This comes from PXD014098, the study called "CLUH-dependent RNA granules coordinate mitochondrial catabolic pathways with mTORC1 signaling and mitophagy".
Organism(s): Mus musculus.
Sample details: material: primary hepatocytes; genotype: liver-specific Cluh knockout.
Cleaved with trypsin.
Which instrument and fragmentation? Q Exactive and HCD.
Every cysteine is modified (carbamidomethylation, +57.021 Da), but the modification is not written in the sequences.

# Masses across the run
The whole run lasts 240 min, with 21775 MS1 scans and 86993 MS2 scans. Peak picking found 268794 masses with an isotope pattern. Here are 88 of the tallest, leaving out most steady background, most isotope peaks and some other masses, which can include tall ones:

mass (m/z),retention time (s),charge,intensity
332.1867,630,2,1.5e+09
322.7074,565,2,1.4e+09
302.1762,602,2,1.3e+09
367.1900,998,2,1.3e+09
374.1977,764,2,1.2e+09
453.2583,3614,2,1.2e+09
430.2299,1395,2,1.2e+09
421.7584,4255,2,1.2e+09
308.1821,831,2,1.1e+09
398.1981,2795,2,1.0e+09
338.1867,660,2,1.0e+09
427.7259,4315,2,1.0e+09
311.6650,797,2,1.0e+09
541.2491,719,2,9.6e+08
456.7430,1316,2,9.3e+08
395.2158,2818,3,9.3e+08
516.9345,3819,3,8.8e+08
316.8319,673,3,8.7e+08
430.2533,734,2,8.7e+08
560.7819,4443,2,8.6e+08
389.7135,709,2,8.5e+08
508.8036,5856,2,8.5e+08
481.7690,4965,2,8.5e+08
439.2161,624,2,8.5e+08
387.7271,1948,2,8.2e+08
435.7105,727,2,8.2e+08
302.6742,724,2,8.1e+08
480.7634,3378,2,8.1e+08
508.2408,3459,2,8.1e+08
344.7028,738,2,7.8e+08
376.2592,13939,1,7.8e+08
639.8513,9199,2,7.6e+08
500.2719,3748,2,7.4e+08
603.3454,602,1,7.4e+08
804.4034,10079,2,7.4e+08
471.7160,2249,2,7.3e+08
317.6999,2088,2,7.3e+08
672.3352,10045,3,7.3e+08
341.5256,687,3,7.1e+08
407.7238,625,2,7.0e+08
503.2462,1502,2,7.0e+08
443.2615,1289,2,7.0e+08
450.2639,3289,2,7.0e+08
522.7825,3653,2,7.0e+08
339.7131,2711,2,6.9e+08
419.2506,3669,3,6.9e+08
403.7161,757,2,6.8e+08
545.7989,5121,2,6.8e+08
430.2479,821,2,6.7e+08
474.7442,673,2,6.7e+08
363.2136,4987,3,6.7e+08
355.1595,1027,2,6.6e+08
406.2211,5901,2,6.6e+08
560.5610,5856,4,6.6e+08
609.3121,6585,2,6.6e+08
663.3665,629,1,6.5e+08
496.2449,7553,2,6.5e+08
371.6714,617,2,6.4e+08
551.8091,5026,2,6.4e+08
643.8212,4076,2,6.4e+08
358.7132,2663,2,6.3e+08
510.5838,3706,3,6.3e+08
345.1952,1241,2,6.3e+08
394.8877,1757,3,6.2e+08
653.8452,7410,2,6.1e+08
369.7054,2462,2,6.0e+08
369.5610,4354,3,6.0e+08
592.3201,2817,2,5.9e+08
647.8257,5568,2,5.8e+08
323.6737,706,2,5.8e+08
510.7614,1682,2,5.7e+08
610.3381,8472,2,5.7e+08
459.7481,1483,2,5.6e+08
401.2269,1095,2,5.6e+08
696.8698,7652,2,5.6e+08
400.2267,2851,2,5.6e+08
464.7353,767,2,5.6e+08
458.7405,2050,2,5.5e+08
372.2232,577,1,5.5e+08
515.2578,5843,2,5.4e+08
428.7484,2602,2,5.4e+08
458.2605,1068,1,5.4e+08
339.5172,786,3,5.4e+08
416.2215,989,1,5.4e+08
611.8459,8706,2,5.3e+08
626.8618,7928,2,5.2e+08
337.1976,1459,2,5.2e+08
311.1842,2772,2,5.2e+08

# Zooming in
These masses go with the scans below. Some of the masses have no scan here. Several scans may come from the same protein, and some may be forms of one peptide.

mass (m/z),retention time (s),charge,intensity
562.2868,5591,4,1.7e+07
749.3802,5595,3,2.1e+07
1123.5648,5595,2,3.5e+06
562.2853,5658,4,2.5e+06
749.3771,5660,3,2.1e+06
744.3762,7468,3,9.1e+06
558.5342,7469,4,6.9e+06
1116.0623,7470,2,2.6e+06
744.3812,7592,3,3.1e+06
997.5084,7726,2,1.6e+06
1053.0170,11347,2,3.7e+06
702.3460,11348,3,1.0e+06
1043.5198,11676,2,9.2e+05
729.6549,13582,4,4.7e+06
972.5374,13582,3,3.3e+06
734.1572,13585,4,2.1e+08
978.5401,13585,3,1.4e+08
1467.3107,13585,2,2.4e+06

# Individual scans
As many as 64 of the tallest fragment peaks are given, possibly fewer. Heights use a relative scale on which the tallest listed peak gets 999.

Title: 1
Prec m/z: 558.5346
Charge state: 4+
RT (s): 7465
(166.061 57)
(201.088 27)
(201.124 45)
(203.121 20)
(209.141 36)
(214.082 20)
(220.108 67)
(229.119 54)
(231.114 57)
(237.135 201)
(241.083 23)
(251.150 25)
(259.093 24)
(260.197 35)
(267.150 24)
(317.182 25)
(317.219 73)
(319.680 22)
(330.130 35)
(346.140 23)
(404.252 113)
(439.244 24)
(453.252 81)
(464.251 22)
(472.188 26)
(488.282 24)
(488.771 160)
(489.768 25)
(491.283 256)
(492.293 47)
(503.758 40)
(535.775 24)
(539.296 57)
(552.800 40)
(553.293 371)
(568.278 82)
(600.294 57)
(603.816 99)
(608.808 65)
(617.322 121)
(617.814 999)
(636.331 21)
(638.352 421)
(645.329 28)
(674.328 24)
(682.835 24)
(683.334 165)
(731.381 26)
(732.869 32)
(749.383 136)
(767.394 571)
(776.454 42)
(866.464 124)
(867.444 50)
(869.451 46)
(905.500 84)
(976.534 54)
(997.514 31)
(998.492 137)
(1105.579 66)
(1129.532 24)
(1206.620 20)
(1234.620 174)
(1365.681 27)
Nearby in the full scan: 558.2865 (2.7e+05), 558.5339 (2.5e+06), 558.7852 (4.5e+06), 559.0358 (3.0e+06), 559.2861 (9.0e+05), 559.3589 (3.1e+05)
Top hit: VHGLRNVQ(+0.98)AEEMVEFSSGLK, 0.95
Source protein: ATP synthase F(1) complex subunit alpha, mitochondrial (Atp5f1a, Q03265)
Interpreted peaks: 201.088 = internal Q(+0.98)A; 201.124 = internal VQ(+0.98)-CO; 203.121 = internal MV-CO; 209.141 = a2; 229.119 = internal VQ(+0.98); 231.114 = internal MV; 237.135 = b2; 241.083 = internal EE-H2O; 259.093 = internal EE; 260.197 = y2; 317.219 = y3; 319.680 = y6 2+; 330.130 = internal Q(+0.98)AE; 404.252 = y4; 453.252 = b8 2+; 488.771 = b9 2+; 491.283 = y5; 553.293 = b10 2+; 608.808 = b11-H2O 2+; 617.814 = b11 2+; 638.352 = y6; 674.328 = b12-H2O 2+; 683.334 = b12 2+; 732.869 = b13 2+; 749.383 = y7-H2O; 767.394 = y7; 776.454 = b7; 866.464 = y8; 905.500 = b8; 976.534 = b9; 1105.579 = b10; 1206.620 = a11; 1234.620 = b11

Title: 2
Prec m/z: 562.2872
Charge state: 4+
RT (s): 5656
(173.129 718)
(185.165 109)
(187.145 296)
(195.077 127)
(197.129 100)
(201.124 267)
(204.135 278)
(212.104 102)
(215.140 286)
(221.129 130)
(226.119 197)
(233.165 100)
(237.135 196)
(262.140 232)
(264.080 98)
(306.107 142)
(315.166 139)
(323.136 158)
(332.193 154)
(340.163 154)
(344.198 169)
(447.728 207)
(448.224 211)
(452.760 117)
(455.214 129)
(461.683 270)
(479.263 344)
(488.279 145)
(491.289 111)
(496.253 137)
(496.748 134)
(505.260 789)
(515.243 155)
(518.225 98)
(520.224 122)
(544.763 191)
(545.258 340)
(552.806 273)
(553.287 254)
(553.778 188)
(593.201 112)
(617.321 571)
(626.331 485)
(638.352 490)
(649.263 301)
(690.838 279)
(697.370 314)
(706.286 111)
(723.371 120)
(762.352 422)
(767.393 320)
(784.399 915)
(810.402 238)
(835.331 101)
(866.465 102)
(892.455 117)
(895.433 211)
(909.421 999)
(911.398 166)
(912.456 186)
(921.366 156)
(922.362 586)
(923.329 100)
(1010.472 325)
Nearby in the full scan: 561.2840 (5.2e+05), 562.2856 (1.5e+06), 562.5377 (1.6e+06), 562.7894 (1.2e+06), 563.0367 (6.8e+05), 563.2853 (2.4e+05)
Against scan 1, the neutral mass is about 15.01 Da heavier. Recurring here: scan 1's b2, y5, y6, y7 and y8. Moved by the same mass, divided by the ion's charge: that scan's b12 2+ to 690.838.
Top hit: VHGLRNVQAEEM(+15.99)VEFSSGLK, 0.90
Source protein: ATP synthase F(1) complex subunit alpha, mitochondrial (Atp5f1a, Q03265)
Interpreted peaks: 237.135 = b2; 452.760 = b8 2+; 488.279 = b9 2+; 491.289 = y5; 552.806 = b10 2+; 617.321 = b11 2+; 638.352 = y6; 690.838 = b12 2+; 767.393 = y7; 866.465 = y8

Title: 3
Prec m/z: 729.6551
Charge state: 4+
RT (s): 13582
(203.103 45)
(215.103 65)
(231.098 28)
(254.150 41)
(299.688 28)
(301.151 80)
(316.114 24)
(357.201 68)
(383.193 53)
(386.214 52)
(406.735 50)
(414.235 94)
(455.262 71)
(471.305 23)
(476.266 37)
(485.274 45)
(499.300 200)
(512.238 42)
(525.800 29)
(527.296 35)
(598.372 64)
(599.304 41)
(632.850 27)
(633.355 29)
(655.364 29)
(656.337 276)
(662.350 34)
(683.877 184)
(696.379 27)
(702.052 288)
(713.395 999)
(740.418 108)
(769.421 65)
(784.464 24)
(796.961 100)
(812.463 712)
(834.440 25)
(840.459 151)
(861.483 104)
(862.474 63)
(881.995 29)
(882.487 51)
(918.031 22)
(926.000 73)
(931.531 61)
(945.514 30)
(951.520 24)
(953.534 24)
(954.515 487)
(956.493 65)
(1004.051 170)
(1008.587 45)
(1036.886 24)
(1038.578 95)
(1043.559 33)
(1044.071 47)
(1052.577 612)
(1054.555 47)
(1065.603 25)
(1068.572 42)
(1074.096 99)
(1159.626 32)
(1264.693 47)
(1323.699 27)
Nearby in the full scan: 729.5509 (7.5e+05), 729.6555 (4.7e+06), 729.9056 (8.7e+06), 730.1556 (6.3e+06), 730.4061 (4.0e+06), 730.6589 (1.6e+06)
Top hit: RTGAIVDVPVGEELLGRVVDALGNAID(-18.01)GK, 0.85
Source protein: ATP synthase F(1) complex subunit alpha, mitochondrial (Atp5f1a, Q03265)
Interpreted peaks: 215.103 = internal VD; 254.150 = internal PVG; 299.688 = b6 2+; 301.151 = y3; 316.114 = internal GEE; 357.201 = b7 2+; 383.193 = internal PVGE; 386.214 = b4; 406.735 = b8 2+; 414.235 = y4; 455.262 = b9 2+; 471.305 = a5; 485.274 = y5; 499.300 = b5; 512.238 = internal PVGEE; 598.372 = b6; 655.364 = y13 2+; 656.337 = y7; 662.350 = b13 2+; 683.877 = y14 2+; 702.052 = y21 3+; 713.395 = b7; 740.418 = y15 2+; 769.421 = y8; 784.464 = a8; 796.961 = y16 2+; 812.463 = b8; 840.459 = y9; 861.483 = y17 2+; 881.995 = b17 2+; 926.000 = y18 2+; 931.531 = b18 2+; 945.514 = y19-H2O 2+; 954.515 = y19 2+; 1004.051 = y20 2+; 1008.587 = b10; 1038.578 = b20 2+; 1044.071 = y21-NH3 2+; 1052.577 = y21 2+; 1054.555 = y11; 1065.603 = b11; 1074.096 = b21 2+; 1159.626 = y23 2+; 1323.699 = b13

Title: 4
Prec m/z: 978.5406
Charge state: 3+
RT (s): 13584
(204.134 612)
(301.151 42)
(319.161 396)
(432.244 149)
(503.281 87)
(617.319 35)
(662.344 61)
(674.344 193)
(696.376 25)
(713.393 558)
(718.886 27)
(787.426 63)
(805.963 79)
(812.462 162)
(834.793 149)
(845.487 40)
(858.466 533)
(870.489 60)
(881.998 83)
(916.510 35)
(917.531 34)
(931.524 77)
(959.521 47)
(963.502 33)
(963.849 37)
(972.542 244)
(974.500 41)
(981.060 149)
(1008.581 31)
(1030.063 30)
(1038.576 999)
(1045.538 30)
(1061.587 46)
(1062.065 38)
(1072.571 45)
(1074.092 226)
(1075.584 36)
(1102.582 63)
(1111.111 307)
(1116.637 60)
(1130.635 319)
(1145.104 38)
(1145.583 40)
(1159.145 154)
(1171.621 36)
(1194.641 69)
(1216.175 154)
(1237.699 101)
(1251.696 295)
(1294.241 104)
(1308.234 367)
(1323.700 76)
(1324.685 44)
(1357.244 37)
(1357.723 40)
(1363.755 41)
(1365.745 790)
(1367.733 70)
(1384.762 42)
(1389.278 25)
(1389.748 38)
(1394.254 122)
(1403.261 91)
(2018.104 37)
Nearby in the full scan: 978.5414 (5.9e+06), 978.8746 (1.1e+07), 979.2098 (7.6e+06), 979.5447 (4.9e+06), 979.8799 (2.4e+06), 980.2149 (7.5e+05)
Against scan 3, the neutral mass is about 18.01 Da heavier. Recurring here: scan 3's b8, b10, b13, b13 2+, b17 2+, b18 2+, b20 2+ and b21 2+. Shifted by that mass: that scan's y3 to 319.161, y4 to 432.244, y5 to 503.281, y7 to 674.344, y8 to 787.426.
Top hit: RTGAIVDVPVGEELLGRVVDALGNAIDGK, 0.99
Source protein: ATP synthase F(1) complex subunit alpha, mitochondrial (Atp5f1a, Q03265)
Interpreted peaks: 204.134 = y2; 301.151 = y3-H2O; 319.161 = y3; 432.244 = y4; 503.281 = y5; 617.319 = y6; 662.344 = b13 2+; 674.344 = y7; 696.376 = b7-NH3; 713.393 = b7; 718.886 = b14 2+; 787.426 = y8; 805.963 = y16 2+; 812.462 = b8; 858.466 = y9; 870.489 = y17 2+; 881.998 = b17 2+; 931.524 = b18 2+; 963.502 = y19 2+; 972.542 = precursor-H2O 3+; 981.060 = b19 2+; 1008.581 = b10; 1030.063 = b20-NH3 2+; 1038.576 = b20 2+; 1061.587 = y21 2+; 1072.571 = y11; 1074.092 = b21 2+; 1102.582 = y22-NH3 2+; 1111.111 = y22 2+; 1130.635 = b22 2+; 1159.145 = b23 2+; 1171.621 = y12; 1194.641 = b12; 1216.175 = b24 2+; 1251.696 = b25 2+; 1308.234 = b26 2+; 1323.700 = b13; 1357.244 = b27-NH3 2+; 1365.745 = b27 2+; 1367.733 = y14-NH3; 1384.762 = y14; 1389.278 = y28 2+; 1394.254 = b28 2+

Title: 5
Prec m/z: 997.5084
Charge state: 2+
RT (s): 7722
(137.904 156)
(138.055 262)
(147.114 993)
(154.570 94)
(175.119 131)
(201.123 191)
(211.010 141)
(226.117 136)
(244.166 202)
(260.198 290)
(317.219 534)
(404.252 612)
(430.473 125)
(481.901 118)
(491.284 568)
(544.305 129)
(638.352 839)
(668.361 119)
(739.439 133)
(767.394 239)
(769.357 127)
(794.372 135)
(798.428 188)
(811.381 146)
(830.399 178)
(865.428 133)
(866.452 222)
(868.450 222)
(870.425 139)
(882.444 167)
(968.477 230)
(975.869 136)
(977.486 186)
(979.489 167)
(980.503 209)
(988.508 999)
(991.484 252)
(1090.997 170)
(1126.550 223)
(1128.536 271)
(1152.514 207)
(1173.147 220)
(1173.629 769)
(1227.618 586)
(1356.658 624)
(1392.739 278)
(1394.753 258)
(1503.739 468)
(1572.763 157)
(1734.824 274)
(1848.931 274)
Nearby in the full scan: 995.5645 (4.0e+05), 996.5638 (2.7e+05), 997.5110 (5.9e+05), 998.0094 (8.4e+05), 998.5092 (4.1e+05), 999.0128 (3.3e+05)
Compared with scan 1, the neutral mass is about 237.11 Da lighter. Shared peaks include that scan's y2, y3, y4, y5, y6, y7 and y8.
Top hit: GLRNVQAEEMVEFSSGLK, 0.99
Source protein: ATP synthase F(1) complex subunit alpha, mitochondrial (Atp5f1a, Q03265)
Interpreted peaks: 147.114 = y1; 260.198 = y2; 317.219 = y3; 404.252 = y4; 491.284 = y5; 638.352 = y6; 767.394 = y7; 830.399 = b15-H2O 2+; 866.452 = y8; 979.489 = b9-H2O; 988.508 = precursor-H2O 2+; 1126.550 = y10; 1128.536 = b10; 1227.618 = b11; 1356.658 = b12; 1503.739 = b13; 1572.763 = b14-H2O; 1734.824 = b16

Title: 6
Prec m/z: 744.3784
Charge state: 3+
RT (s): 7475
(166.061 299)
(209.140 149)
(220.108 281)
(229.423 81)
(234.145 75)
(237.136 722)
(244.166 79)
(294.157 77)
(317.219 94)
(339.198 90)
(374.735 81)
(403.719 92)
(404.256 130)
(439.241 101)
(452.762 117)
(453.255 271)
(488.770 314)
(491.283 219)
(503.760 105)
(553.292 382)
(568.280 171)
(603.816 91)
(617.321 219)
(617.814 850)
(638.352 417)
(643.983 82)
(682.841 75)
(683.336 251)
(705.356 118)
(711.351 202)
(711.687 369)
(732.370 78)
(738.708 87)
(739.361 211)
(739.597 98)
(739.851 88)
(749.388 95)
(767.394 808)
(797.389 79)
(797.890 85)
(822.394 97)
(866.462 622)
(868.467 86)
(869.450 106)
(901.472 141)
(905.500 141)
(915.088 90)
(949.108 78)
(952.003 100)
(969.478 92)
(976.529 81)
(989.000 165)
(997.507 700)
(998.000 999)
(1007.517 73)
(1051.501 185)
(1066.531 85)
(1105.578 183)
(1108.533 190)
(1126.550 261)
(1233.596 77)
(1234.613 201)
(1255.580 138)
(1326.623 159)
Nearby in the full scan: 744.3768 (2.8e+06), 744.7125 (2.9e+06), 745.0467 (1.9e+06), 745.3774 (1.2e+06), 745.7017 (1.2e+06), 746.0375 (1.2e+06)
Same neutral mass as scan 1, in a different charge state and at about the same time. The peaks in common include that scan's b11 2+, b12 2+, y3, y4, y5, y6, y7 and y8.
Top hit: VHGLRNVQ(+0.98)AEEMVEFSSGLK, 0.60 or VHGLRN(+0.98)VQAEEMVEFSSGLK, 0.35
Source protein: ATP synthase F(1) complex subunit alpha, mitochondrial (Atp5f1a, Q03265)
Interpreted peaks, assuming the first: 209.140 = a2; 237.136 = b2; 294.157 = b3; 317.219 = y3; 339.198 = b6 2+; 404.256 = y4; 453.255 = b8 2+; 488.770 = b9 2+; 491.283 = y5; 553.292 = b10 2+; 617.814 = b11 2+; 638.352 = y6; 683.336 = b12 2+; 711.351 = y19 3+; 711.687 = y19 3+ M+1; 738.708 = precursor-NH3 3+; 749.388 = y7-H2O; 767.394 = y7; 797.389 = b14 2+; 797.890 = b14 2+ M+1; 866.462 = y8; 905.500 = b8; 969.478 = y17 2+; 976.529 = b9; 989.000 = y18-H2O 2+; 997.507 = y9; 998.000 = y18 2+; 1066.531 = y19 2+; 1105.578 = b10; 1108.533 = y10-H2O; 1126.550 = y10; 1234.613 = b11; 1255.580 = y11; 1326.623 = y12

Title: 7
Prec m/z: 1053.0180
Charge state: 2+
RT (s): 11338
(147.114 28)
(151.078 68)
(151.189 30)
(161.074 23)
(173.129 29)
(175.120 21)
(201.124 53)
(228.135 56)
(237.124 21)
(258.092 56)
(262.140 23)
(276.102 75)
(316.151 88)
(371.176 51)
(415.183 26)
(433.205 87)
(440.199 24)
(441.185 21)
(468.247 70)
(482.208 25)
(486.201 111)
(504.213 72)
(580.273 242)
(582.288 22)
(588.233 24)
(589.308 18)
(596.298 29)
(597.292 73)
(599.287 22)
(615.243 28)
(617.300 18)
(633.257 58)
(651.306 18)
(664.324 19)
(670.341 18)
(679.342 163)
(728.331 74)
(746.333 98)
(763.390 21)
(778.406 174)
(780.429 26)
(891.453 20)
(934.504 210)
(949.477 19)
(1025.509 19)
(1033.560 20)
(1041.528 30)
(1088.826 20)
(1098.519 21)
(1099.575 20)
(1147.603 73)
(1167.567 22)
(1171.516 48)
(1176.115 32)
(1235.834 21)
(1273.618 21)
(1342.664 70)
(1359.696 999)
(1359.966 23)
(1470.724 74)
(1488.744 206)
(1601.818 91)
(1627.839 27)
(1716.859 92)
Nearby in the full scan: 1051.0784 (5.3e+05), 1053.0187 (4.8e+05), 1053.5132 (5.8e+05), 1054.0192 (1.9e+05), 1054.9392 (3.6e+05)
Top hit: GMSLN(+0.98)LEPDNVGVVVFGNDK, 0.99
Source protein: ATP synthase F(1) complex subunit alpha, mitochondrial (Atp5f1a, Q03265)
Interpreted peaks: 147.114 = y1; 161.074 = a2; 173.129 = internal SL-CO; 201.124 = internal SL; 258.092 = b3-H2O; 262.140 = y2; 276.102 = b3; 316.151 = internal SLN(+0.98); 371.176 = b4-H2O; 433.205 = y4; 486.201 = b5-H2O; 504.213 = b5; 580.273 = y5; 582.288 = internal PDNVGV; 599.287 = b6-H2O; 617.300 = b6; 679.342 = y6; 728.331 = b7-H2O; 746.333 = b7; 778.406 = y7; 934.504 = y9; 1033.560 = y10; 1147.603 = y11; 1171.516 = b11; 1342.664 = y13-NH3; 1359.696 = y13; 1470.724 = y14-H2O; 1488.744 = y14; 1601.818 = y15; 1716.859 = y16

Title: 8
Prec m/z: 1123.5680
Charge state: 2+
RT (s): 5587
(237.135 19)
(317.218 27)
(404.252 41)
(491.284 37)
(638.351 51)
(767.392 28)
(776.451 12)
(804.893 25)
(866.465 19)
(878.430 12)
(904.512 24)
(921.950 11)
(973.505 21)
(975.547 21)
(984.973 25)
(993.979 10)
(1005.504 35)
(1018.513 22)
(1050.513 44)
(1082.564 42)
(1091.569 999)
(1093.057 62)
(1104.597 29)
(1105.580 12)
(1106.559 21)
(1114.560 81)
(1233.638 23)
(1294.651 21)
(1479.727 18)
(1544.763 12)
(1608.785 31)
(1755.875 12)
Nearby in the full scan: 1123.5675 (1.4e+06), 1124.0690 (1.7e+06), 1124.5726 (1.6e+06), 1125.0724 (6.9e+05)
The same neutral mass as scan 2, at another charge. The peaks in common include that scan's b2, y5, y6, y7 and y8.
Top hit: VHGLRNVQAEEM(+15.99)VEFSSGLK, 0.99
Source protein: ATP synthase F(1) complex subunit alpha, mitochondrial (Atp5f1a, Q03265)
Interpreted peaks: 237.135 = b2; 317.218 = y3; 404.252 = y4; 491.284 = y5; 638.351 = y6; 767.392 = y7; 776.451 = b7; 804.893 = b14 2+; 866.465 = y8; 878.430 = b15 2+; 904.512 = b8; 921.950 = b16 2+; 973.505 = y18-CH4SO 2+; 975.547 = b9; 984.973 = b18-H2O 2+; 993.979 = b18 2+; 1005.504 = y18 2+; 1050.513 = b19 2+; 1091.569 = precursor-CH4SO 2+; 1104.597 = b10; 1114.560 = precursor-H2O 2+; 1233.638 = b11; 1479.727 = b13; 1608.785 = b14; 1755.875 = b15

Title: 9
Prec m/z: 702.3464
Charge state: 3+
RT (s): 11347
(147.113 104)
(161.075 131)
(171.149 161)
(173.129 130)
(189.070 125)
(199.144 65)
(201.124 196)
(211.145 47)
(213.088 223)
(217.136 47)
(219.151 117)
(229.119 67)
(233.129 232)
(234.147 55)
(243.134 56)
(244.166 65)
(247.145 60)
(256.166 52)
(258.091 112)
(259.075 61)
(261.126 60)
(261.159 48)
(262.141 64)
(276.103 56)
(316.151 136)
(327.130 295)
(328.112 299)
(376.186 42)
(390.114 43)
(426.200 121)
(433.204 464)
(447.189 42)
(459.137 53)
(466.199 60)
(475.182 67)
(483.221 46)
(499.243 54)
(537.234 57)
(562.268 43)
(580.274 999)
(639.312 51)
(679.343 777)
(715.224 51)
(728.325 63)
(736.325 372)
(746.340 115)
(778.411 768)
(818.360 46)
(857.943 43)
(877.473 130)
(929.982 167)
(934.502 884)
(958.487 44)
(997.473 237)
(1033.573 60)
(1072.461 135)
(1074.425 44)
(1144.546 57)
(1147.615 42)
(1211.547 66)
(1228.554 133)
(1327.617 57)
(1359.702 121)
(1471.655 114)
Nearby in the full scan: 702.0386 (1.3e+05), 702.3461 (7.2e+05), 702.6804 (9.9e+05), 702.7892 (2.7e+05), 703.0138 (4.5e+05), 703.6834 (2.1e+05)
Same neutral mass as scan 7, at another charge and at about the same time. Recurring here: that scan's y4, y5, y6, y7, y9, y10, y11 and y13.
Top hit: GMSLN(+0.98)LEPDNVGVVVFGNDK, 0.95
Source protein: ATP synthase F(1) complex subunit alpha, mitochondrial (Atp5f1a, Q03265)
Interpreted peaks: 147.113 = y1; 161.075 = a2; 171.149 = internal VV-CO; 173.129 = internal SL-CO; 189.070 = b2; 199.144 = internal VV; 201.124 = internal SL; 213.088 = internal PD; 219.151 = internal VF-CO; 229.119 = internal LN(+0.98); 243.134 = internal LE; 247.145 = internal VF; 256.166 = internal VGV; 258.091 = b3-H2O; 262.141 = y2; 276.103 = b3; 316.151 = internal SLN(+0.98); 327.130 = internal PDN; 376.186 = y3; 426.200 = internal PDNV; 433.204 = y4; 447.189 = internal MSLN(+0.98); 483.221 = internal PDNVG; 562.268 = y5-H2O; 580.274 = y5; 679.343 = y6; 728.325 = b7-H2O; 746.340 = b7; 778.411 = y7; 877.473 = y8; 934.502 = y9; 1033.573 = y10; 1072.461 = b10; 1147.615 = y11; 1211.547 = b12-NH3; 1228.554 = b12; 1327.617 = b13; 1359.702 = y13

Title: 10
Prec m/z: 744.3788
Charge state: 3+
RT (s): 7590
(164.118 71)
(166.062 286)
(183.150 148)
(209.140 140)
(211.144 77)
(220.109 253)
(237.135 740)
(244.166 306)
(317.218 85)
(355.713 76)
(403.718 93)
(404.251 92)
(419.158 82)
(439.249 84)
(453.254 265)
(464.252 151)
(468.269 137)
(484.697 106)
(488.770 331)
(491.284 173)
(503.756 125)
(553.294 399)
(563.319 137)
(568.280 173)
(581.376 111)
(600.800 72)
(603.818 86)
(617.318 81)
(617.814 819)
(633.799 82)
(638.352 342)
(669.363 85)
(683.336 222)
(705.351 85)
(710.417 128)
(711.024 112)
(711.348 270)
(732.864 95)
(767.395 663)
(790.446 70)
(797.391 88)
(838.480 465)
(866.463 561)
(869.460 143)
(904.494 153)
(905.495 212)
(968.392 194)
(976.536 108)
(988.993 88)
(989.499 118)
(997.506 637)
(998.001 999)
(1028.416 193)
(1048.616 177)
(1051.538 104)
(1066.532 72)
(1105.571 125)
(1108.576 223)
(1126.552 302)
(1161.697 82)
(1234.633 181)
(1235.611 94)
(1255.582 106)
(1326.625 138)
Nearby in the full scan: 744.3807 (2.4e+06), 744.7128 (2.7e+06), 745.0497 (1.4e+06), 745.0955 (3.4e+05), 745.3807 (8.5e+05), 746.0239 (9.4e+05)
Same neutral mass as scan 1, at another charge, but 2 min later. A modification may sit on another residue here, which would move the fragments between the two sites. Recurring here: scan 1's b12 2+, b13 2+, y3, y4, y5, y6, y7 and y8.
Top hit: VHGLRN(+0.98)VQAEEMVEFSSGLK, 0.55 or VHGLRNVQ(+0.98)AEEMVEFSSGLK, 0.40
Source protein: ATP synthase F(1) complex subunit alpha, mitochondrial (Atp5f1a, Q03265)
Interpreted peaks, assuming the first: 209.140 = a2; 237.135 = b2; 317.218 = y3; 404.251 = y4; 453.254 = b8 2+; 488.770 = b9 2+; 491.284 = y5; 553.294 = b10 2+; 617.814 = b11 2+; 638.352 = y6; 683.336 = b12 2+; 732.864 = b13 2+; 767.395 = y7; 797.391 = b14 2+; 866.463 = y8; 905.495 = b8; 976.536 = b9; 988.993 = y18-H2O 2+; 989.499 = y18-NH3 2+; 997.506 = y9; 998.001 = y18 2+; 1066.532 = y19 2+; 1105.571 = b10; 1126.552 = y10; 1234.633 = b11; 1255.582 = y11; 1326.625 = y12

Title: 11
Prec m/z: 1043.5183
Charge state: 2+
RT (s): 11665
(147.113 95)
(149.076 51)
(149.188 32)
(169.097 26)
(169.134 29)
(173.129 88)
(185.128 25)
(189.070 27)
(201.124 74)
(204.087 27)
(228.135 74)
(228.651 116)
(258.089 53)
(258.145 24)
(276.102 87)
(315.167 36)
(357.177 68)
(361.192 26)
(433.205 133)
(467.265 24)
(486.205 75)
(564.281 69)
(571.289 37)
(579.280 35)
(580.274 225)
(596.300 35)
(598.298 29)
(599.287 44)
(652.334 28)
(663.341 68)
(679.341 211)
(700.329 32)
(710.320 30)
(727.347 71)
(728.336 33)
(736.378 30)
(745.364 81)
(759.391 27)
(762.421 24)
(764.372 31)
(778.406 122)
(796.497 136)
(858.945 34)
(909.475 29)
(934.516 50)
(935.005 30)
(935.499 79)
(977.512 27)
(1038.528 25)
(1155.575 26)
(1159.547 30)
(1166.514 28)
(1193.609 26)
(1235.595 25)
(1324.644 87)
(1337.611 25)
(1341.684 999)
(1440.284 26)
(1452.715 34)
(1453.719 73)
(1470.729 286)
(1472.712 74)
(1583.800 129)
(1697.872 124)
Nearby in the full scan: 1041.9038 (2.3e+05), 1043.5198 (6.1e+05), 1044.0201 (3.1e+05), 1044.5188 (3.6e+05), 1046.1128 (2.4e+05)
Relative to scan 9, this peptide measures about 19.00 Da lighter. Recurring here: scan 9's b2, b3, y1, y4, y5, y6 and y7.
Top hit: GMSLNLEPD(-18.01)NVGVVVFGNDK, 0.85
Source protein: ATP synthase F(1) complex subunit alpha, mitochondrial (Atp5f1a, Q03265)
Interpreted peaks: 147.113 = y1; 173.129 = internal SL-CO; 189.070 = b2; 201.124 = internal SL; 228.135 = internal LN; 258.089 = b3-H2O; 276.102 = b3; 315.167 = internal SLN; 357.177 = internal NLE; 433.205 = y4; 486.205 = b5-NH3; 564.281 = internal PD(-18.01)NVGV; 580.274 = y5; 598.298 = b6-H2O; 599.287 = b6-NH3; 679.341 = y6; 727.347 = b7-H2O; 728.336 = b7-NH3; 745.364 = b7; 778.406 = y7; 1324.644 = y13-NH3; 1341.684 = y13; 1452.715 = y14-H2O; 1470.729 = y14; 1583.800 = y15; 1697.872 = y16

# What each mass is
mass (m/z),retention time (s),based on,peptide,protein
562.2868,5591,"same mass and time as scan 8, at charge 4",VHGLRNVQAEEM(+15.99)VEFSSGLK,Atp5f1a
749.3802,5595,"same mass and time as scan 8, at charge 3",VHGLRNVQAEEM(+15.99)VEFSSGLK,Atp5f1a
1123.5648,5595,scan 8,VHGLRNVQAEEM(+15.99)VEFSSGLK,Atp5f1a
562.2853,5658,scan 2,VHGLRNVQAEEM(+15.99)VEFSSGLK,Atp5f1a
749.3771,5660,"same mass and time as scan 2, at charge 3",VHGLRNVQAEEM(+15.99)VEFSSGLK,Atp5f1a
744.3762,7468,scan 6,VHGLRNVQ(+0.98)AEEMVEFSSGLK (site uncertain),Atp5f1a
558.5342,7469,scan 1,VHGLRNVQ(+0.98)AEEMVEFSSGLK,Atp5f1a
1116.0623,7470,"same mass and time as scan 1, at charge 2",VHGLRNVQ(+0.98)AEEMVEFSSGLK,Atp5f1a
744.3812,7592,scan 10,VHGLRN(+0.98)VQAEEMVEFSSGLK (site uncertain),Atp5f1a
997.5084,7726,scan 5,GLRNVQAEEMVEFSSGLK,Atp5f1a
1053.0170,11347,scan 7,GMSLN(+0.98)LEPDNVGVVVFGNDK,Atp5f1a
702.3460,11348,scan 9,GMSLN(+0.98)LEPDNVGVVVFGNDK,Atp5f1a
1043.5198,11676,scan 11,GMSLNLEPD(-18.01)NVGVVVFGNDK,Atp5f1a
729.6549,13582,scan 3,RTGAIVDVPVGEELLGRVVDALGNAID(-18.01)GK,Atp5f1a
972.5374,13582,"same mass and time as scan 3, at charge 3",RTGAIVDVPVGEELLGRVVDALGNAID(-18.01)GK,Atp5f1a
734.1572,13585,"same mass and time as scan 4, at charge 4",RTGAIVDVPVGEELLGRVVDALGNAIDGK,Atp5f1a
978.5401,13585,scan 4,RTGAIVDVPVGEELLGRVVDALGNAIDGK,Atp5f1a
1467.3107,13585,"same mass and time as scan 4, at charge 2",RTGAIVDVPVGEELLGRVVDALGNAIDGK,Atp5f1a

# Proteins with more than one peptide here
- Scans 1, 2, 3, 4, 5, 6, 7, 8, 9, 10 and 11: 4 peptides of ATP synthase F(1) complex subunit alpha, mitochondrial (Atp5f1a, Q03265). These scans cover residues 84-123 and 133-161 of its 553 residues.